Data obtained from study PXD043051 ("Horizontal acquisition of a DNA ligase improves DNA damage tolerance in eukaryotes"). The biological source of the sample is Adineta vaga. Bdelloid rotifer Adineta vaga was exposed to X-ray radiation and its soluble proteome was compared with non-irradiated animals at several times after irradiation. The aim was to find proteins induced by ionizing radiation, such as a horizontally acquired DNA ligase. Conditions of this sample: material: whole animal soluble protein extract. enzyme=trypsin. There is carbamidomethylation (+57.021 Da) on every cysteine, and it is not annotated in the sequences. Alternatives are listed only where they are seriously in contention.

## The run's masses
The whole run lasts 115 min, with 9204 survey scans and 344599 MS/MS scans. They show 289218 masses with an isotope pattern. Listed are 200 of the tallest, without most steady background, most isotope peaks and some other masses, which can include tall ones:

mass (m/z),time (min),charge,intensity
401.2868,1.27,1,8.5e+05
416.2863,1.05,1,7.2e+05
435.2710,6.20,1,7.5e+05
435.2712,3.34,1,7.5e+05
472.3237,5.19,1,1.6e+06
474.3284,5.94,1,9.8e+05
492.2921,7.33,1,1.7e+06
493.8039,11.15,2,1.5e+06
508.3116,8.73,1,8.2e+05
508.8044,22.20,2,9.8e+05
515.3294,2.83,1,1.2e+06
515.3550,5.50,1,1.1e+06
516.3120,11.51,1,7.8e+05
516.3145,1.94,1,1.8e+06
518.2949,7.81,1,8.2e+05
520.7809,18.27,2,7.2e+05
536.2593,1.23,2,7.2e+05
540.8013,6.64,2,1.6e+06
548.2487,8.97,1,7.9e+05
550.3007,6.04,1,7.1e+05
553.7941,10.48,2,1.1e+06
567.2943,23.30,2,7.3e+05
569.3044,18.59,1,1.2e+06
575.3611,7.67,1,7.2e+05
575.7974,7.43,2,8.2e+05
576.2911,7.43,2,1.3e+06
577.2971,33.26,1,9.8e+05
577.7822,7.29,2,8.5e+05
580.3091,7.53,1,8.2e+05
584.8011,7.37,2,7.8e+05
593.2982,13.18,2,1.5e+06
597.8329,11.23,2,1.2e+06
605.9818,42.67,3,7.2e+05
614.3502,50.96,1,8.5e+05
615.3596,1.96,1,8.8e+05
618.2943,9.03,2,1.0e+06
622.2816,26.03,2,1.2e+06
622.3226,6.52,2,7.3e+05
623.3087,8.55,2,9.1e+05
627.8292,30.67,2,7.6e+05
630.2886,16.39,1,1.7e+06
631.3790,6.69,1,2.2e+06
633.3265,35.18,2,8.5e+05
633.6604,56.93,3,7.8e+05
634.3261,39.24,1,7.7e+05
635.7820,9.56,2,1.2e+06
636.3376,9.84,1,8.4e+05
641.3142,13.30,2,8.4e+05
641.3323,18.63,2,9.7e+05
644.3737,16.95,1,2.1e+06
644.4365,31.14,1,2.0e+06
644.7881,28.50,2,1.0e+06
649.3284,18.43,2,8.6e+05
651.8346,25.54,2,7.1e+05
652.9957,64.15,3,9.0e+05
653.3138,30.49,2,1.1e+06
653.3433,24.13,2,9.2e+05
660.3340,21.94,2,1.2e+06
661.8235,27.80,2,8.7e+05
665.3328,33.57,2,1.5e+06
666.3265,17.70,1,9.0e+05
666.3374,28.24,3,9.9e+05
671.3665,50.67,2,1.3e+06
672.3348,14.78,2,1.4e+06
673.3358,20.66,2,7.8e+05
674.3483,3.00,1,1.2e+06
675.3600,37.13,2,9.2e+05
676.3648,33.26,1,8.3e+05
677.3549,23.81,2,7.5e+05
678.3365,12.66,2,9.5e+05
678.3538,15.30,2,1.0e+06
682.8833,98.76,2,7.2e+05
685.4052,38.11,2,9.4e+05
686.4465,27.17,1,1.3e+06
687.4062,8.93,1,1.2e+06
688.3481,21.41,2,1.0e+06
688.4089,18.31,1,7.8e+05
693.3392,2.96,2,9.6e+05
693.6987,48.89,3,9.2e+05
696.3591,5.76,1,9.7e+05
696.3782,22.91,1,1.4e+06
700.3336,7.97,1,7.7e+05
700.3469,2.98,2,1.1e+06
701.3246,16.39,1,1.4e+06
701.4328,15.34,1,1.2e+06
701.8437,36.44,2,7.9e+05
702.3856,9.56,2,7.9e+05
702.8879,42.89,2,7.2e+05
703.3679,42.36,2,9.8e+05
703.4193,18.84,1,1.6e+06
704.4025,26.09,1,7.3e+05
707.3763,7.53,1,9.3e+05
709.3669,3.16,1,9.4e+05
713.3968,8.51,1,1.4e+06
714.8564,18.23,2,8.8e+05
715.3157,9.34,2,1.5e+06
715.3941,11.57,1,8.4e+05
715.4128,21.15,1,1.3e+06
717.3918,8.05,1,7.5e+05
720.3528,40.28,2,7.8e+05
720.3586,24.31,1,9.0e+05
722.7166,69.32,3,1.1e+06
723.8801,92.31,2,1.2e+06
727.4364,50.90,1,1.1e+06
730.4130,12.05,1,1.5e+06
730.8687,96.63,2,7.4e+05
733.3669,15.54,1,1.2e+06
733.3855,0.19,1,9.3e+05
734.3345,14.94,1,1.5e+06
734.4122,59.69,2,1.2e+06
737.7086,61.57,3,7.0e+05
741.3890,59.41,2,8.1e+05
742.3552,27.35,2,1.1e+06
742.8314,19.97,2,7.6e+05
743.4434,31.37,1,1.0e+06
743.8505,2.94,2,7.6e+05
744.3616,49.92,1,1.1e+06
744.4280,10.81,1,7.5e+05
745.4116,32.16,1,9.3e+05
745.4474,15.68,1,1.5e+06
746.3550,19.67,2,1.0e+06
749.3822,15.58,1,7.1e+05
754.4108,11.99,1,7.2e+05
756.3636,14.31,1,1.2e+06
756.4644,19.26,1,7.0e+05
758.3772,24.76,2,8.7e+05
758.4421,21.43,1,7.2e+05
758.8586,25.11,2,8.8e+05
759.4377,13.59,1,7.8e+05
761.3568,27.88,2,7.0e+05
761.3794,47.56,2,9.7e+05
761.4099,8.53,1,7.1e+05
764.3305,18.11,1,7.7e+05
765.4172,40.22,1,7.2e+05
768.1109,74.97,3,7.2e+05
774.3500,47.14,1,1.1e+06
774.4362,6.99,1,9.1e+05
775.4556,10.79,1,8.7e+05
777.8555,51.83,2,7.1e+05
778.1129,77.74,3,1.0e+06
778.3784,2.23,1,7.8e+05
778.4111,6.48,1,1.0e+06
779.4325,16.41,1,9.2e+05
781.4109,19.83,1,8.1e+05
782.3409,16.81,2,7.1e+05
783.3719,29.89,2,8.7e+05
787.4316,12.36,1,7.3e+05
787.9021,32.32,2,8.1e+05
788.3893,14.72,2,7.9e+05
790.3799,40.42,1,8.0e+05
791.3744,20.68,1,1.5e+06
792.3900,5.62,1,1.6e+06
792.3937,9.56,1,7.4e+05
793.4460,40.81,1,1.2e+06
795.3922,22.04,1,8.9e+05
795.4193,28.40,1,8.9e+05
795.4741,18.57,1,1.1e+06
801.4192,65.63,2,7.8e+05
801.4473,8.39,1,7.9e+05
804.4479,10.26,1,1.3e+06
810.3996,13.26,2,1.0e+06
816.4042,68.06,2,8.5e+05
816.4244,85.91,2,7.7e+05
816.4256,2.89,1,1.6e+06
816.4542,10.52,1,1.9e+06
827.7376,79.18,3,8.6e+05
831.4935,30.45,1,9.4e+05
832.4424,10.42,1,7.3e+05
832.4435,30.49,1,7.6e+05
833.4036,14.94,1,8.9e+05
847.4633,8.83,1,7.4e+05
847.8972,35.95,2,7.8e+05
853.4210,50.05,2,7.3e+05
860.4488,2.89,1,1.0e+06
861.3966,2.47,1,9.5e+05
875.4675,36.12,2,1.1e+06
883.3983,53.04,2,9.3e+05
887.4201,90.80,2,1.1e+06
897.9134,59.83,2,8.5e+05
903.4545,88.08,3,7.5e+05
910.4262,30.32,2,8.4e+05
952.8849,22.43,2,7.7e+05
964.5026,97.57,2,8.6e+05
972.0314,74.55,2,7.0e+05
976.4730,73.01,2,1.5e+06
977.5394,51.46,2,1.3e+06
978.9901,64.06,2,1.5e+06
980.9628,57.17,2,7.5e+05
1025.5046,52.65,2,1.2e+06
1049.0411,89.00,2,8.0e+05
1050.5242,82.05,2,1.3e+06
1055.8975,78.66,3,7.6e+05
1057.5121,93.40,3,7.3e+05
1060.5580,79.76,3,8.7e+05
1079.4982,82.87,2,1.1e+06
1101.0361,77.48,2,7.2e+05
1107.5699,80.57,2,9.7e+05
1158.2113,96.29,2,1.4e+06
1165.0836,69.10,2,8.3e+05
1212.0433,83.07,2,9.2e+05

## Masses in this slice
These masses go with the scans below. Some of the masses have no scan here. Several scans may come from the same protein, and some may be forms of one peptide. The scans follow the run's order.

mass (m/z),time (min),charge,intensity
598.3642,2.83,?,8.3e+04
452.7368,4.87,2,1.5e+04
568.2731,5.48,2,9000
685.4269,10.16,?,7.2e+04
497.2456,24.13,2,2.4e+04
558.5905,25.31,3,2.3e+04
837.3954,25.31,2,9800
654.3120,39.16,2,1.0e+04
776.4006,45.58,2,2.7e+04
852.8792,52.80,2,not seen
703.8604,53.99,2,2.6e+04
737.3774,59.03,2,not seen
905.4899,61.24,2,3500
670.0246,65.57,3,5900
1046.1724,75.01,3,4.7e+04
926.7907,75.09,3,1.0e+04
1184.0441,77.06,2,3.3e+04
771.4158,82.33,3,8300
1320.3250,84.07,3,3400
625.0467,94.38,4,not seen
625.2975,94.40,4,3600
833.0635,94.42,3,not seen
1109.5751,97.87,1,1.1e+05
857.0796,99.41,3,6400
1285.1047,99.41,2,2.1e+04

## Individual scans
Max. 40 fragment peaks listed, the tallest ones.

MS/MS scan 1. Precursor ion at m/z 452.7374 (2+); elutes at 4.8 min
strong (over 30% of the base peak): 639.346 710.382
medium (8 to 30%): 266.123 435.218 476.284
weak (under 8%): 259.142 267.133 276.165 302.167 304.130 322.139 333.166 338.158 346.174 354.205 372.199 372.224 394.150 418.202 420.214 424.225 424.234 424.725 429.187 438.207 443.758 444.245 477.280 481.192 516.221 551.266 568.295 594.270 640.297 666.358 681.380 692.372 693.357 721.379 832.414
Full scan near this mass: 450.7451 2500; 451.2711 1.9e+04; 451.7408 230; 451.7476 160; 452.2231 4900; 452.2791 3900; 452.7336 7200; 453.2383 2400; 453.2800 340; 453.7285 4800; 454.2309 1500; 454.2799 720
First choice: GHAYSITR, probability 99%
Protein: Calpain catalytic domain-containing protein (XAT740_LOCUS1662, A0A813R2Y8, Adineta ricciae)
Peak labels: 259.14 = y2-17; 266.12 = b3; 276.17 = y2; 304.13 = internal AYS-18; 322.14 = internal AYS; 372.22 = y3-17; 424.23 = y7^2; 429.19 = b4; 476.28 = y4; 516.22 = b5; 639.35 = y5; 692.37 = y6-18; 693.36 = y6-17; 710.38 = y6

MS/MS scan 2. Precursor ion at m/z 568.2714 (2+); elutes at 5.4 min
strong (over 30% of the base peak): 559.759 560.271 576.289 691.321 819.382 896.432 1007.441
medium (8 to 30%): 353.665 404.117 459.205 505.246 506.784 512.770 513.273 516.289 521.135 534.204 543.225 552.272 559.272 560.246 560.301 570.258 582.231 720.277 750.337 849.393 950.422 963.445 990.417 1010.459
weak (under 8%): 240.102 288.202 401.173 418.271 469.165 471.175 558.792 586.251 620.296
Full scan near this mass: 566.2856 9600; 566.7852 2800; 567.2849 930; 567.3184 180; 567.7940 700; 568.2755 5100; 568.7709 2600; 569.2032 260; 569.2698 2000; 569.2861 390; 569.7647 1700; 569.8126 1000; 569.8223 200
First choice: KGMQDCQVR[+14.0157], probability 90%
Protein: Uncharacterized protein (EDS130_LOCUS4162, A0A813RPJ4, Adineta ricciae)
Peak labels: 288.20 = y2; 543.23 = b5-17; 559.27 = prec-18^2; 559.76 = prec-17^2; 560.25 = b5; 576.29 = y4; 691.32 = y5; 720.28 = b6; 819.38 = y6; 950.42 = y7; 990.42 = y8-17; 1007.44 = y8

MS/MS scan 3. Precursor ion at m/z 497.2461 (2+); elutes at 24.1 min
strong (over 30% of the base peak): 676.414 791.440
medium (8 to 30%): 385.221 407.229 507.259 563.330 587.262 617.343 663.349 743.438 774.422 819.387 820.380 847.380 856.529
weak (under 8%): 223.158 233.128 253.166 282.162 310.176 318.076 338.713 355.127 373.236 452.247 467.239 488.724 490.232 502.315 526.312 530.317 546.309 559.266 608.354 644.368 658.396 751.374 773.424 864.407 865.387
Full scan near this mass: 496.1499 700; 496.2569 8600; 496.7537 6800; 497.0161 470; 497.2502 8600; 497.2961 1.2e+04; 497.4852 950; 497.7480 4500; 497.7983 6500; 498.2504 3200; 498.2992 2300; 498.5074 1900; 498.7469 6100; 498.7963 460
First choice: [+42.0106]-CDIRPYK, probability 99%
Protein: Calpain catalytic domain-containing protein (XAT740_LOCUS1662, A0A813R2Y8, Adineta ricciae)
Peak labels: 310.18 = y2; 318.08 = b2; 338.71 = y5^2; 385.22 = internal DIR; 407.23 = y3; 546.31 = y4-17; 559.27 = a4; 563.33 = y4; 587.26 = b4; 676.41 = y5; 773.42 = y6-18; 774.42 = y6-17; 791.44 = y6; 819.39 = a6; 847.38 = b6

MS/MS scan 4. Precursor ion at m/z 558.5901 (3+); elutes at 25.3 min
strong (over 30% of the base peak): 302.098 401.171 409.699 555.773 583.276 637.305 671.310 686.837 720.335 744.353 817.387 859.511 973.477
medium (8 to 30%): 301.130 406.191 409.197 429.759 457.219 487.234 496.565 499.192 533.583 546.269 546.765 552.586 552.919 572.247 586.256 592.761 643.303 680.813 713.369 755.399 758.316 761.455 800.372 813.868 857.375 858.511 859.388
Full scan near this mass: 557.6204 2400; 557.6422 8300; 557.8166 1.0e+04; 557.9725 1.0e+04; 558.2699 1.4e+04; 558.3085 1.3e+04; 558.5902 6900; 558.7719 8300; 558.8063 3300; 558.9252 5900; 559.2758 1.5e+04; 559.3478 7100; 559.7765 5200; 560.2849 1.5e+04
First choice: GEDVYHGVPHDYTGK, probability 99%
Protein: Hemoglobinase (VCS650_LOCUS25526, A0A814W9V9, Adineta steineri) (or a close relative)
Peak labels: 301.13 = internal YH; 302.10 = b3; 401.17 = b4; 409.20 = y7^2; 457.22 = internal VYHG; 546.77 = y10-18^2; 552.59 = prec-18^3; 552.92 = prec-17^3; 555.77 = y10^2; 583.28 = y5; 637.31 = y11^2; 686.84 = y12^2; 720.34 = y6; 744.35 = y13^2; 758.32 = b7; 800.37 = y7-17; 817.39 = y7; 857.38 = b8; 973.48 = y9

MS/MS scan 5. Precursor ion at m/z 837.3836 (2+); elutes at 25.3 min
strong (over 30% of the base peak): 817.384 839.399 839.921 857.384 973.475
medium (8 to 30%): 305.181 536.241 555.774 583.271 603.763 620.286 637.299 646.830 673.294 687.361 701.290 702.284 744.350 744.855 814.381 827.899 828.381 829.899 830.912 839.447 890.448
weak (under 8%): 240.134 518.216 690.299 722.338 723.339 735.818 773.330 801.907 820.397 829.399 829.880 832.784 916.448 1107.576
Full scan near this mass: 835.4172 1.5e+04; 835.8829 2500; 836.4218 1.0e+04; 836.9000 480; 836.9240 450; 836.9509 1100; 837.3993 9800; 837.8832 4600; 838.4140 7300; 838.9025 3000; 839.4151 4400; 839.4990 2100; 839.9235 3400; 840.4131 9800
Same neutral mass as scan 4, at another charge and at about the same time. The peaks in common include scan 4's b8, y5, y7, y9, y10^2, y11^2 and y13^2.
First choice: GEDVYHGVPHDYTGK, probability 99%
Protein: Hemoglobinase (VCS650_LOCUS25526, A0A814W9V9, Adineta steineri) (or a close relative)
Peak labels: 305.18 = y3; 555.77 = y10^2; 583.27 = y5; 603.76 = b11^2; 637.30 = y11^2; 673.29 = a6; 701.29 = b6; 735.82 = b13^2; 744.35 = y13^2; 744.86 = y13^2+i; 817.38 = y7; 828.38 = prec-18^2; 857.38 = b8; 916.45 = y8; 973.48 = y9

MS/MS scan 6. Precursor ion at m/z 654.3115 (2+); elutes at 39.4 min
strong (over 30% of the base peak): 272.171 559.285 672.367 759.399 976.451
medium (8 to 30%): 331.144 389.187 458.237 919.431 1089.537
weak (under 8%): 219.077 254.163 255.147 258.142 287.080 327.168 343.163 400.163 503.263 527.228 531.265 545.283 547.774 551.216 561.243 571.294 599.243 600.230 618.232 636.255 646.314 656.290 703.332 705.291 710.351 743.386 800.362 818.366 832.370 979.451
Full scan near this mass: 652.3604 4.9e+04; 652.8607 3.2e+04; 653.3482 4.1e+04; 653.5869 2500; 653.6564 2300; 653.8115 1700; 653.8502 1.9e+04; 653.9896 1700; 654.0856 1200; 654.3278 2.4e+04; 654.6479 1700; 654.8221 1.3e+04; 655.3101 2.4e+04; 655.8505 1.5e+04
First choice: SMLGCSITADPR, probability 99%
Protein: Calpain catalytic domain-containing protein (XAT740_LOCUS1662, A0A813R2Y8, Adineta ricciae)
Peak labels: 219.08 = b2; 254.16 = y2-18; 255.15 = y2-17; 272.17 = y2; 331.14 = internal LGC; 389.19 = b4; 458.24 = y4; 559.29 = y5; 618.23 = b6-18; 636.26 = b6; 672.37 = y6; 759.40 = y7; 832.37 = b8-18; 919.43 = y8; 976.45 = y9; 1089.54 = y10

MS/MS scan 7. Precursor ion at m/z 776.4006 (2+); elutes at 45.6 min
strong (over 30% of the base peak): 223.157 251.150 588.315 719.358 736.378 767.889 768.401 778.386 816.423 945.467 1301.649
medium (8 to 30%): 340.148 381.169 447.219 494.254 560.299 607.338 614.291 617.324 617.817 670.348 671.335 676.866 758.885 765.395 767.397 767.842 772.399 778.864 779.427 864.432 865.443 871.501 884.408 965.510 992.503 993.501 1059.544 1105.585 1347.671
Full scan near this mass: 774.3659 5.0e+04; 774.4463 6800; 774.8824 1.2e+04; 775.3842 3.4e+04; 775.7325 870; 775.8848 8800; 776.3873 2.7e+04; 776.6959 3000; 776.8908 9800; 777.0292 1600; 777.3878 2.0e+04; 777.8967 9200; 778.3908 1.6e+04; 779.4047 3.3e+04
First choice: HLGWIEQQLNEGK, probability 99%
Protein: Uncharacterized protein (EDS130_LOCUS4162, A0A813RPJ4, Adineta ricciae)
Peak labels: 223.16 = a2; 251.15 = b2; 447.22 = y4; 494.25 = b4; 560.30 = y5; 607.34 = b5; 670.35 = y6-18; 671.34 = y6-17; 736.38 = b6; 767.40 = prec-18^2; 767.89 = prec-17^2; 816.42 = y7; 864.43 = b7; 945.47 = y8; 992.50 = b8; 993.50 = b8+i; 1105.59 = b9; 1301.65 = y11

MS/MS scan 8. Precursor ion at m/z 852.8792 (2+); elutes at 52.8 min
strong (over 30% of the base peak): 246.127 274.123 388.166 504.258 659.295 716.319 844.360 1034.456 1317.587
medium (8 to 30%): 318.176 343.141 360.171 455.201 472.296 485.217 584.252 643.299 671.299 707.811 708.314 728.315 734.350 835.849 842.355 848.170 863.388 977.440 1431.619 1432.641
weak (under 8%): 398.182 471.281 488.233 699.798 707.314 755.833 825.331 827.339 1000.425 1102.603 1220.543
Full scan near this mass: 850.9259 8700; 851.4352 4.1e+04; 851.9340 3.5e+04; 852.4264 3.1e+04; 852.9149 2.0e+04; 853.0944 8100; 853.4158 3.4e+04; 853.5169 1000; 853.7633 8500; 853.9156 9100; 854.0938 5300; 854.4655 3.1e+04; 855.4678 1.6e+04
First choice: CLNPWGNETEWNGK, probability 99%
Protein: Calpain catalytic domain-containing protein (XAT740_LOCUS1662, A0A813R2Y8, Adineta ricciae)
Peak labels: 246.13 = a2; 274.12 = b2; 318.18 = y3; 360.17 = a3; 388.17 = b3; 398.18 = internal NPW; 455.20 = internal NPWG; 485.22 = b4; 504.26 = y4; 643.30 = a5; 659.30 = y11^2; 671.30 = b5; 707.31 = y12-18^2; 707.81 = y12-17^2; 708.31 = y12-17^2+i; 716.32 = y12^2; 728.32 = b6; 734.35 = y6; 825.33 = b7-17; 842.36 = b7; 844.36 = prec-17^2; 863.39 = y7; 977.44 = y8; 1034.46 = y9; 1220.54 = y10; 1317.59 = y11; 1431.62 = y12

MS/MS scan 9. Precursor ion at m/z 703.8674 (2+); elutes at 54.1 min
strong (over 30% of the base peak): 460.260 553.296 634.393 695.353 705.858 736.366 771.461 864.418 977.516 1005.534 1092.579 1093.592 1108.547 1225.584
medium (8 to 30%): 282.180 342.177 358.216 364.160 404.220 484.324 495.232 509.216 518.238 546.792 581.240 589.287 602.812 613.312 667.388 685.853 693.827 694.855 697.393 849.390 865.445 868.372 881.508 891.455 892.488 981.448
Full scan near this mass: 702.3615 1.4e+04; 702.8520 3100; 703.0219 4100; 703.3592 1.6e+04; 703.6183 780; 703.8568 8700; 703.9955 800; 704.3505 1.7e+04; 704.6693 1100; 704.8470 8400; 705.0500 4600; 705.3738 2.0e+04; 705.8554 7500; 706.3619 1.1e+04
First choice: WQSSFHNFLLK, probability 55%
Protein: G domain-containing protein (EDS130_LOCUS20252, A0A813TFS1, Adineta ricciae), if the peptide is right
Peak labels: 509.22 = b8-17^2; 546.79 = y9^2; 634.39 = y5; 694.86 = prec-18^2; 695.35 = prec-17^2; 771.46 = y6; 1005.53 = y8; 1092.58 = y9

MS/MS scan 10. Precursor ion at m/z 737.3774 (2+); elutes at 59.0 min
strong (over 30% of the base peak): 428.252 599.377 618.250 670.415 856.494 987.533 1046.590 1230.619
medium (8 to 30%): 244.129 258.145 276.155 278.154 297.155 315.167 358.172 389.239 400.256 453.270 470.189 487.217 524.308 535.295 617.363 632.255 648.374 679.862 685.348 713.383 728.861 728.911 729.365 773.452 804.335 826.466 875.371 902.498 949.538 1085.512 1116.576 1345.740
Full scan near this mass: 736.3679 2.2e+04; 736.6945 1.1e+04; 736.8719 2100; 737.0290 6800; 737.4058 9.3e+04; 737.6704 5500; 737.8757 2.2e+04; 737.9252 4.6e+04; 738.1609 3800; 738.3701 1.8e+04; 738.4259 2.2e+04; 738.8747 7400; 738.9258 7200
First choice: DKNEMWAPLLEK, probability 99%
Protein: Calpain catalytic domain-containing protein (XAT740_LOCUS1662, A0A813R2Y8, Adineta ricciae)
Peak labels: 244.13 = b2; 258.15 = y2-18; 276.16 = y2; 358.17 = b3; 389.24 = y3; 453.27 = internal PLLE; 470.19 = b4-17; 487.22 = b4; 599.38 = y5; 618.25 = b5; 670.42 = y6; 679.86 = y11^2; 728.86 = prec-17^2; 729.37 = prec-17^2+i; 804.34 = b6; 856.49 = y7; 875.37 = b7; 987.53 = y8; 1085.51 = b9; 1116.58 = y9; 1230.62 = y10
Further peaks fit a co-eluting peptide: KGEIPTSILGTVMK, charge 2, m/z 737.42; its peaks: 278.15 = y2; 315.17 = b3; 428.25 = b4; 535.30 = y5; 648.37 = y6; 713.38 = b7; 826.47 = b8; 949.54 = y9; 1046.59 = y10; 1345.74 = y13

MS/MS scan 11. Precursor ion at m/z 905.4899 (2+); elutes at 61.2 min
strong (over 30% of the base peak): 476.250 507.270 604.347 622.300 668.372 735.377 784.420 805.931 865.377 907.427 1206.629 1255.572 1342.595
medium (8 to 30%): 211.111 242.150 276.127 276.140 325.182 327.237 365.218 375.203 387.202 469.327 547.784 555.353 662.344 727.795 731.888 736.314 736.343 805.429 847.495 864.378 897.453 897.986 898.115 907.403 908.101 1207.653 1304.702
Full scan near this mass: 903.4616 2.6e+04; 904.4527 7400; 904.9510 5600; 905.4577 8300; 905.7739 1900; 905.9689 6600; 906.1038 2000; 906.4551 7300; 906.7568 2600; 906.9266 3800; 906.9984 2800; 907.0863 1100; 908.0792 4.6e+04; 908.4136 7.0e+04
First choice: TVFQKPQFVIDGFQR, probability 99%
Protein: Calpain catalytic domain-containing protein (XAT740_LOCUS1662, A0A813R2Y8, Adineta ricciae)
Peak labels: 375.20 = internal VFQ; 476.25 = b4; 507.27 = y4; 604.35 = b5; 622.30 = y5; 731.89 = y12^2; 735.38 = y6; 805.43 = y13^2; 805.93 = y13^2+i; 1206.63 = y10

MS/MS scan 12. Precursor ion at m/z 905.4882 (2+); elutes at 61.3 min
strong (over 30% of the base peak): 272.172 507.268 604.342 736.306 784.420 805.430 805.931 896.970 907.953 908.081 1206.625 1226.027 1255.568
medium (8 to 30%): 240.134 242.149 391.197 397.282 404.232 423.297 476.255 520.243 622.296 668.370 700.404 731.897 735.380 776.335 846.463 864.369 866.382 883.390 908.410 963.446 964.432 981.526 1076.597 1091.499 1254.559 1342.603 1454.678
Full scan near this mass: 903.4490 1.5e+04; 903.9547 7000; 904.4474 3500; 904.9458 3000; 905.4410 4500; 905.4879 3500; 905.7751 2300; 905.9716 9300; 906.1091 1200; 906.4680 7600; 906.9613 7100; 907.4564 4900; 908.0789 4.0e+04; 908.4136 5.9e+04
Same precursor as scan 11 and at about the same time. Shared peaks include that scan's b4, b5, y4, y5, y6, y10, y12^2 and y13^2.
First choice: TVFQKPQFVIDGFQR, probability 99%
Protein: Calpain catalytic domain-containing protein (XAT740_LOCUS1662, A0A813R2Y8, Adineta ricciae)
Peak labels: 404.23 = internal FQK; 476.26 = b4; 507.27 = y4; 604.34 = b5; 622.30 = y5; 731.90 = y12^2; 735.38 = y6; 805.43 = y13^2; 805.93 = y13^2+i; 846.46 = y14-17^2; 896.97 = prec-17^2; 981.53 = y8; 1206.63 = y10

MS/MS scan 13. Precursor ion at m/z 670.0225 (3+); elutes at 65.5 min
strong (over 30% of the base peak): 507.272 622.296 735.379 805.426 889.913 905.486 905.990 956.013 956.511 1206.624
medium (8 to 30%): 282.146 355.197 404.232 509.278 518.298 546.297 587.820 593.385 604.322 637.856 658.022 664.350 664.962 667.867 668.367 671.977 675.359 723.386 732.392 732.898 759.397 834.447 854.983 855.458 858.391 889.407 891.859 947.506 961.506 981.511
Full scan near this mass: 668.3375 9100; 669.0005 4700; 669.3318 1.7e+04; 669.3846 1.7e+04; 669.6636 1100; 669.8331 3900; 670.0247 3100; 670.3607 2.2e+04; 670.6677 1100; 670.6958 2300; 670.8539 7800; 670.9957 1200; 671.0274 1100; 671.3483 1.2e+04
Against scan 11, this peptide measures about 198.08 Da heavier. Recurring here: that scan's y4, y5, y6, y10 and y13^2.
First choice: PTTVFQKPQFVIDGFQR, probability 99%
Protein: Calpain catalytic domain-containing protein (XAT740_LOCUS1662, A0A813R2Y8, Adineta ricciae)
Peak labels: 282.15 = b3-18; 404.23 = internal FQK; 507.27 = y4; 518.30 = a5; 546.30 = b5; 587.82 = b10^2; 622.30 = y5; 664.35 = prec-17^3; 667.87 = y11^2; 668.37 = y11^2+i; 723.39 = y12-17^2; 735.38 = y6; 805.43 = y13^2; 834.45 = y7; 905.49 = y15^2; 905.99 = y15^2+i; 947.51 = y16-17^2; 956.01 = y16^2; 956.51 = y16^2+i; 981.51 = y8; 1206.62 = y10

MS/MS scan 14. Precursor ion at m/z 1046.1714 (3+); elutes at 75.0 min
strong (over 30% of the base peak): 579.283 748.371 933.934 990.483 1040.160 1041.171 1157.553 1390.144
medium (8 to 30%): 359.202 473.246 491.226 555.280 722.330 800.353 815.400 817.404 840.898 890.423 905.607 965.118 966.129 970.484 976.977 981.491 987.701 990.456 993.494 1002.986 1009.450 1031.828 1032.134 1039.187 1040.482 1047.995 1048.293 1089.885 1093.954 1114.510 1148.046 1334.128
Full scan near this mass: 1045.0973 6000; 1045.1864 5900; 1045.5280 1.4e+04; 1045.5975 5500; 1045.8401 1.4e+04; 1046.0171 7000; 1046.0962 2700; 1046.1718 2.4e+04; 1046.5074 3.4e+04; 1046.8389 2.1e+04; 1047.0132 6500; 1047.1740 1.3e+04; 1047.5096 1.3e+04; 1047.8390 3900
First choice: DDKLTWNEELLHGEWIPGSTAGGSGQPNK, probability 60%
Protein: Calpain catalytic domain-containing protein (XAT740_LOCUS1662, A0A813R2Y8, Adineta ricciae), if the peptide is right
Peak labels: 555.28 = b5-18; 579.28 = y13^2; 815.40 = y9; 840.90 = b14^2; 890.42 = y18^2; 933.93 = b15^2; 990.48 = b16^2; 1040.16 = prec-18^3; 1040.48 = prec-17^3; 1157.55 = y13; 1390.14 = b26^2

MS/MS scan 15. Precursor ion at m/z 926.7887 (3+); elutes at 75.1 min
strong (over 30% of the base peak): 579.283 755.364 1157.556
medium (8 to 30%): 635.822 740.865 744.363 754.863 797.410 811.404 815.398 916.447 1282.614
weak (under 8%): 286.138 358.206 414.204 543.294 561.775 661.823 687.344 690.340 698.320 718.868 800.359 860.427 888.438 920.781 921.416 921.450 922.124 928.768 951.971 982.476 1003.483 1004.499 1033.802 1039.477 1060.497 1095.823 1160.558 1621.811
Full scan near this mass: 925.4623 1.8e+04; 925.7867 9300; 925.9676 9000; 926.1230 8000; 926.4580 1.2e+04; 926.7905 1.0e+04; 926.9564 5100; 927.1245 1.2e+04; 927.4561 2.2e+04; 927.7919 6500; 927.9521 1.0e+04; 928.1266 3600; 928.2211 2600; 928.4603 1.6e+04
First choice: LTWNEELLHGEWIPGSTAGGSGQPNK, probability 90%
Protein: Calpain catalytic domain-containing protein (XAT740_LOCUS1662, A0A813R2Y8, Adineta ricciae)
Peak labels: 358.21 = y3; 543.29 = y5; 579.28 = y13^2; 635.82 = y14^2; 661.82 = b11^2; 687.34 = y7; 744.36 = y8; 754.86 = b12^2; 755.36 = b12^2+i; 811.40 = b13^2; 815.40 = y9; 888.44 = b15^2; 916.45 = y10; 920.78 = prec-18^3; 982.48 = b17^2; 1003.48 = y11; 1060.50 = y12; 1157.56 = y13; 1282.61 = y24^2; 1621.81 = b13

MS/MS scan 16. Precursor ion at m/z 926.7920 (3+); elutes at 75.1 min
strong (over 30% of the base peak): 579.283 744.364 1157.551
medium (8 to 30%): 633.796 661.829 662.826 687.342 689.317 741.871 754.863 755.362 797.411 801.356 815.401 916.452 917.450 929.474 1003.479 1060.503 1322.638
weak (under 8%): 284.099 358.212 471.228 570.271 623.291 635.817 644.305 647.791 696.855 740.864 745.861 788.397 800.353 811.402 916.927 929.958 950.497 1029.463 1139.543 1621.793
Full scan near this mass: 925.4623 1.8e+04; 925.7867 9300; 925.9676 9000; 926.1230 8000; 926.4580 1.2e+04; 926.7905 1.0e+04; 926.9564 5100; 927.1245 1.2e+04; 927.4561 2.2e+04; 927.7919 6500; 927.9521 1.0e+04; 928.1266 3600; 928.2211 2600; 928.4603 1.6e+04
The same precursor as scan 15 and at about the same time. Shared peaks include scan 15's y8, y9, y10, y11, y12, y13, y13^2 and y14^2.
First choice: LTWNEELLHGEWIPGSTAGGSGQPNK, probability 90%
Protein: Calpain catalytic domain-containing protein (XAT740_LOCUS1662, A0A813R2Y8, Adineta ricciae)
Peak labels: 358.21 = y3; 570.27 = y13-18^2; 579.28 = y13^2; 635.82 = y14^2; 644.31 = b5; 661.83 = b11^2; 687.34 = y7; 744.36 = y8; 745.86 = b12-18^2; 754.86 = b12^2; 755.36 = b12^2+i; 811.40 = b13^2; 815.40 = y9; 916.45 = y10; 1003.48 = y11; 1060.50 = y12; 1139.54 = y13-18; 1157.55 = y13; 1322.64 = b11; 1621.79 = b13

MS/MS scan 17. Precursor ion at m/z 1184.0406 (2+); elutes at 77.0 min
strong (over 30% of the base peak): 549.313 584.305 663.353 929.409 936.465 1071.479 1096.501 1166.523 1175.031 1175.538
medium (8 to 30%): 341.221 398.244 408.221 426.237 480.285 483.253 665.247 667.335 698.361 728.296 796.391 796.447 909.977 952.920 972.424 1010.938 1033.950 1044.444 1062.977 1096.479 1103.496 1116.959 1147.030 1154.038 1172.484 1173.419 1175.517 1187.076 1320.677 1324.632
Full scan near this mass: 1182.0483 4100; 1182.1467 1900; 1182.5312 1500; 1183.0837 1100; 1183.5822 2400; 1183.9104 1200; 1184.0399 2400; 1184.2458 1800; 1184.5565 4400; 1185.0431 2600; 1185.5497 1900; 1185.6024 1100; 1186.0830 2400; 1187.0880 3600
First choice: GPASLGTTEDDAGVCSWNNLFR, probability 99%
Protein: Calpain catalytic domain-containing protein (XAT740_LOCUS1662, A0A813R2Y8, Adineta ricciae)
Peak labels: 408.22 = b5-18; 426.24 = b5; 483.25 = b6; 549.31 = y4; 584.31 = b7; 663.35 = y5; 667.34 = b8-18; 796.39 = b9-18; 929.41 = b10; 936.47 = y7; 1044.44 = b11; 1062.98 = y19-17^2; 1071.48 = y19^2; 1096.50 = y8; 1147.03 = y21-17^2; 1172.48 = b13; 1175.03 = prec-18^2; 1175.52 = prec-17^2; 1175.54 = prec-18^2+i

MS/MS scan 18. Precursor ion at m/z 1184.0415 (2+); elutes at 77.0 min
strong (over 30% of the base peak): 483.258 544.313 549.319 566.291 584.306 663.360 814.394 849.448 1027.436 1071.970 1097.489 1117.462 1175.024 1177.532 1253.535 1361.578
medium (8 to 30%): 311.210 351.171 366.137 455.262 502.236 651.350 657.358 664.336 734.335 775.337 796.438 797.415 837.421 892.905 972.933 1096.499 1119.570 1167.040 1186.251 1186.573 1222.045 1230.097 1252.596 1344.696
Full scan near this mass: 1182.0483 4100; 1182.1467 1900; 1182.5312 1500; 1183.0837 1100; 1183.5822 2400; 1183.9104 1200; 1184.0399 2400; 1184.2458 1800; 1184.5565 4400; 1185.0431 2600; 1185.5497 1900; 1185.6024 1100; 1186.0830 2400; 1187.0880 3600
Same precursor as scan 17 and at about the same time. Shared peaks include scan 17's b6, b7, y4, y5 and y8.
First choice: GPASLGTTEDDAGVCSWNNLFR, probability 90%
Protein: Calpain catalytic domain-containing protein (XAT740_LOCUS1662, A0A813R2Y8, Adineta ricciae)
Peak labels: 455.26 = a6; 483.26 = b6; 549.32 = y4; 566.29 = b7-18; 584.31 = b7; 663.36 = y5; 814.39 = b9; 849.45 = y6; 1096.50 = y8; 1097.49 = b12-18; 1175.02 = prec-18^2; 1252.60 = y10

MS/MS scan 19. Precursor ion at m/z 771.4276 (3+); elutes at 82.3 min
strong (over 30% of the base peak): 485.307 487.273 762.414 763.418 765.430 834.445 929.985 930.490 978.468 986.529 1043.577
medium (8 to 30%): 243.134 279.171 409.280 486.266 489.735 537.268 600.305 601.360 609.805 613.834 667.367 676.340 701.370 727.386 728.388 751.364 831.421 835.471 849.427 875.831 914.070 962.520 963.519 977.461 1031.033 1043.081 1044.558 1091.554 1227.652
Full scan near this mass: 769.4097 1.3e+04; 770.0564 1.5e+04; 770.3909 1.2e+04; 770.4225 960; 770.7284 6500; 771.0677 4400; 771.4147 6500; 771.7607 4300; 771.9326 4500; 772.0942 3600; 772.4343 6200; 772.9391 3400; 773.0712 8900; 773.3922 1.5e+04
First choice: QVLVEYLIQHQFVTEPAGLK, probability 60%
Protein: G domain-containing protein (EDS130_LOCUS20252, A0A813TFS1, Adineta ricciae), if the peptide is right
Peak labels: 485.31 = y5; 613.83 = y11^2; 667.37 = b11-18^2; 765.43 = prec-18^3; 986.53 = y17^2; 1043.08 = y18^2

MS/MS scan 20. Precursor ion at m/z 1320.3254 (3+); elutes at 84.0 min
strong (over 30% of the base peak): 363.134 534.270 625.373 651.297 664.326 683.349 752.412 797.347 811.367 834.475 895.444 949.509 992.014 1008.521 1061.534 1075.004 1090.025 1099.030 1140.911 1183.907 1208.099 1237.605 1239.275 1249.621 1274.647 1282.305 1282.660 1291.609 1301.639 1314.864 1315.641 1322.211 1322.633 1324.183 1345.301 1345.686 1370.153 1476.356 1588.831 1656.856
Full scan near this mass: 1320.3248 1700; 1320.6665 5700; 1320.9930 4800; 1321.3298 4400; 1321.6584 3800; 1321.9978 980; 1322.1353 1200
First choice: unidentified

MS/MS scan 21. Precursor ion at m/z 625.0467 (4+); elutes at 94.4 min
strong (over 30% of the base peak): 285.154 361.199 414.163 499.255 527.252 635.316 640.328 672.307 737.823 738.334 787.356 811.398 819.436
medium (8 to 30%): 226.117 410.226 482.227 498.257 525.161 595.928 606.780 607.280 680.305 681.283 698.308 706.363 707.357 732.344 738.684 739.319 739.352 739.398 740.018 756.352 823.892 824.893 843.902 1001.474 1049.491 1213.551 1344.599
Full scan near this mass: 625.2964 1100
First choice: NGIPDSNIIVMMYDDLAHHWR, probability 99%
Protein: Hemoglobinase (VCS650_LOCUS25526, A0A814W9V9, Adineta steineri) (or a close relative)
Peak labels: 285.15 = b3; 361.20 = y2; 410.23 = y6^2; 414.16 = internal PDSN; 498.26 = y3; 606.78 = y9^2; 635.32 = y4; 640.33 = internal PDSNII; 672.31 = y10^2; 680.31 = b7-18; 681.28 = b7-17; 698.31 = b7; 706.36 = y5; 737.82 = y11^2; 738.33 = y18^3; 787.36 = y12^2; 811.40 = b8; 819.44 = y6; 843.90 = y13^2; 1049.49 = y8

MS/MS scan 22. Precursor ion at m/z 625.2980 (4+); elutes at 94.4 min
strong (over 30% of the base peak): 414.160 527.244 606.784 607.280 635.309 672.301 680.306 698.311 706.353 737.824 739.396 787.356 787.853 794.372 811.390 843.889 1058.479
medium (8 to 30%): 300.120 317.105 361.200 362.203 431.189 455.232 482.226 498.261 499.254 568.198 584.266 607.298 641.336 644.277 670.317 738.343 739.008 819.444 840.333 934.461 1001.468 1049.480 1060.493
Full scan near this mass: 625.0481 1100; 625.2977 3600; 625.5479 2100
First choice: NGIPDSNIIVMMYDDLAHHWR as its M+1 isotope, probability 95%
Protein: Hemoglobinase (VCS650_LOCUS25526, A0A814W9V9, Adineta steineri) (or a close relative)
Peak labels: 300.12 = internal PDS; 361.20 = y2; 414.16 = internal PDSN; 498.26 = y3; 527.24 = internal PDSNI; 584.27 = b6; 606.78 = y9^2; 635.31 = y4; 670.32 = a7; 672.30 = y10^2; 680.31 = b7-18; 698.31 = b7; 706.35 = y5; 737.82 = y11^2; 738.34 = y18^3; 787.36 = y12^2; 787.85 = y12^2+i; 794.37 = b8-17; 811.39 = b8; 819.44 = y6; 843.89 = y13^2; 934.46 = y7; 1049.48 = y8; 1058.48 = y17^2; 1060.49 = b19-17^2

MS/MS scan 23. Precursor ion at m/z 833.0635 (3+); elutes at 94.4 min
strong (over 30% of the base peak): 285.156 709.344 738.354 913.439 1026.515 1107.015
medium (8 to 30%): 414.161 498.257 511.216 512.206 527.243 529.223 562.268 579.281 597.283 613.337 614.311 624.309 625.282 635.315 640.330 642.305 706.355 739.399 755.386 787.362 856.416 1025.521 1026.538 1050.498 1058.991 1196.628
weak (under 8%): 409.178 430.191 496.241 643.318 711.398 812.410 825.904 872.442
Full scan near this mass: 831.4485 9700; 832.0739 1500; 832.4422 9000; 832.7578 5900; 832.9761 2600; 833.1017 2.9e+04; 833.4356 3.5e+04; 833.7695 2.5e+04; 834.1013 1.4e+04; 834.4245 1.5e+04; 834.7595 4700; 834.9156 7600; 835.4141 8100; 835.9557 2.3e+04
Same neutral mass as scan 21, at another charge and at about the same time. The peaks in common include that scan's b3, y3, y4, y5 and y12^2.
First choice: NGIPDSNIIVMMYDDLAHHWR, probability 90%
Protein: Hemoglobinase (VCS650_LOCUS25526, A0A814W9V9, Adineta steineri) (or a close relative)
Peak labels: 285.16 = b3; 414.16 = internal PDSN; 430.19 = internal DSNI; 498.26 = y3; 527.24 = internal PDSNI; 635.32 = y4; 640.33 = internal PDSNII; 706.36 = y5; 787.36 = y12^2; 1107.02 = y18^2

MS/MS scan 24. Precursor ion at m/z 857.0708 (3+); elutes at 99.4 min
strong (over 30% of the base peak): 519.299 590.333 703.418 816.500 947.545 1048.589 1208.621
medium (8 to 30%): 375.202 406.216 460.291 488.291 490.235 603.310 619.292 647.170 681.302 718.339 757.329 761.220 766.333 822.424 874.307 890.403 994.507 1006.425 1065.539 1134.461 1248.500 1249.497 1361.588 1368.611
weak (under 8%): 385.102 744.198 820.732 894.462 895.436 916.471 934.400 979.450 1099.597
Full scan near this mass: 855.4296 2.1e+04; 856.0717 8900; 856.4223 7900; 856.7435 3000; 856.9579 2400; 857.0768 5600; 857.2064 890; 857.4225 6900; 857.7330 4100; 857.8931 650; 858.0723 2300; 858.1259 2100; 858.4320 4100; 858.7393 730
First choice: LNFIDDGDDENLCTMIIALMQK, probability 99%
Protein: Calpain catalytic domain-containing protein (XAT740_LOCUS1662, A0A813R2Y8, Adineta ricciae)
Peak labels: 375.20 = b3; 406.22 = y3; 460.29 = a4; 488.29 = b4; 519.30 = y4; 590.33 = y5; 603.31 = b5; 703.42 = y6; 718.34 = b6; 816.50 = y7; 890.40 = b8; 947.55 = y8; 1048.59 = y9; 1134.46 = b10; 1208.62 = y10; 1248.50 = b11; 1249.50 = b11+i; 1361.59 = b12

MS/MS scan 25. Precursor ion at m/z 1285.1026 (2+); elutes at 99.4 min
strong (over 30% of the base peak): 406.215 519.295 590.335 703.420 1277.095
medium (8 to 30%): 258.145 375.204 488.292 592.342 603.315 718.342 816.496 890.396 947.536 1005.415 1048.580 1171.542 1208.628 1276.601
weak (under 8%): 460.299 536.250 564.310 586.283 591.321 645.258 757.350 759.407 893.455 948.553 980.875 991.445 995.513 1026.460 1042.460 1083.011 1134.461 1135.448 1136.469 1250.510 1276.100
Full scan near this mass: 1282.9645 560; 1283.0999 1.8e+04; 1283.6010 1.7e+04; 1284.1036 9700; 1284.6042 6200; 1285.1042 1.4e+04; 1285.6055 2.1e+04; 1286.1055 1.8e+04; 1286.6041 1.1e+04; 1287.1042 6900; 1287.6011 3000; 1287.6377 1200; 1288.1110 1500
Same neutral mass as scan 24, at another charge and at about the same time. Shared peaks include that scan's y3, y4, y5, y6, y7, y8, y9 and y10.
First choice: LNFIDDGDDENLCTMIIALMQK, probability 99%
Protein: Calpain catalytic domain-containing protein (XAT740_LOCUS1662, A0A813R2Y8, Adineta ricciae)
Peak labels: 258.15 = y2-17; 375.20 = b3; 406.22 = y3; 488.29 = b4; 519.30 = y4; 586.28 = b5-17; 590.34 = y5; 603.32 = b5; 703.42 = y6; 718.34 = b6; 757.35 = b7-18; 816.50 = y7; 890.40 = b8; 947.54 = y8; 1005.42 = b9; 1048.58 = y9; 1134.46 = b10; 1171.54 = y20^2; 1208.63 = y10; 1276.10 = prec-18^2; 1276.60 = prec-17^2; 1277.10 = prec-17^2+i

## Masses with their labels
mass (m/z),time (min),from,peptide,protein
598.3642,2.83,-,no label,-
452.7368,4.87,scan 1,GHAYSITR,Calpain catalytic domain-containing protein (A0A813R2Y8)
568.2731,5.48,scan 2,KGMQDCQVR[+14.0157],Uncharacterized protein (A0A813RPJ4)
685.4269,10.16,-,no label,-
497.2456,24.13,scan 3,[+42.0106]-CDIRPYK,Calpain catalytic domain-containing protein (A0A813R2Y8)
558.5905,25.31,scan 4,GEDVYHGVPHDYTGK,Hemoglobinase (A0A814W9V9) (or a close relative)
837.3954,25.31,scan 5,GEDVYHGVPHDYTGK,Hemoglobinase (A0A814W9V9) (or a close relative)
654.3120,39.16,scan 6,SMLGCSITADPR,Calpain catalytic domain-containing protein (A0A813R2Y8)
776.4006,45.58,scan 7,HLGWIEQQLNEGK,Uncharacterized protein (A0A813RPJ4)
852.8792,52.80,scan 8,CLNPWGNETEWNGK,Calpain catalytic domain-containing protein (A0A813R2Y8)
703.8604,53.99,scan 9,WQSSFHNFLLK (uncertain),"G domain-containing protein (A0A813TFS1), if the peptide is right"
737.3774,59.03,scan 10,DKNEMWAPLLEK,Calpain catalytic domain-containing protein (A0A813R2Y8)
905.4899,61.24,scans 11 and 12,TVFQKPQFVIDGFQR,Calpain catalytic domain-containing protein (A0A813R2Y8)
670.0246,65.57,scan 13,PTTVFQKPQFVIDGFQR,Calpain catalytic domain-containing protein (A0A813R2Y8)
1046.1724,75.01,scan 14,DDKLTWNEELLHGEWIPGSTAGGSGQPNK (uncertain),"Calpain catalytic domain-containing protein (A0A813R2Y8), if the peptide is right"
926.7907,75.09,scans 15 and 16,LTWNEELLHGEWIPGSTAGGSGQPNK,Calpain catalytic domain-containing protein (A0A813R2Y8)
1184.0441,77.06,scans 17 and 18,GPASLGTTEDDAGVCSWNNLFR,Calpain catalytic domain-containing protein (A0A813R2Y8)
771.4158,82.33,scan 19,QVLVEYLIQHQFVTEPAGLK (uncertain),"G domain-containing protein (A0A813TFS1), if the peptide is right"
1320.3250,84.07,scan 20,no label,-
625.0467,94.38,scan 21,NGIPDSNIIVMMYDDLAHHWR,Hemoglobinase (A0A814W9V9) (or a close relative)
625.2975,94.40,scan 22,NGIPDSNIIVMMYDDLAHHWR as its M+1 isotope,Hemoglobinase (A0A814W9V9) (or a close relative)
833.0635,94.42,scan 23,NGIPDSNIIVMMYDDLAHHWR,Hemoglobinase (A0A814W9V9) (or a close relative)
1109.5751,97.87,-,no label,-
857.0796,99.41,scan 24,LNFIDDGDDENLCTMIIALMQK,Calpain catalytic domain-containing protein (A0A813R2Y8)
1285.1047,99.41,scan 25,LNFIDDGDDENLCTMIIALMQK,Calpain catalytic domain-containing protein (A0A813R2Y8)

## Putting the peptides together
- Scans 1, 3, 6, 8, 10, 11, 12, 13, 15, 16, 17, 18, 24 and 25: 10 peptides of Calpain catalytic domain-containing protein (XAT740_LOCUS1662, A0A813R2Y8, Adineta ricciae). These scans cover residues 2-8, 52-68, 149-160, 219-230, 243-250, 266-279, 328-349, 353-378 and 391-412 of its 437 residues. Scan 14 may belong here too.
- Scans 2 and 7: 2 peptides of Uncharacterized protein (EDS130_LOCUS4162, A0A813RPJ4, Adineta ricciae). These scans cover residues 345-353 and 361-373 of its 665 residues.
- Scans 4, 5, 21, 22 and 23: 2 peptides of Hemoglobinase (VCS650_LOCUS25526, A0A814W9V9, Adineta steineri). These scans cover residues 57-77 and 90-104 of its 546 residues.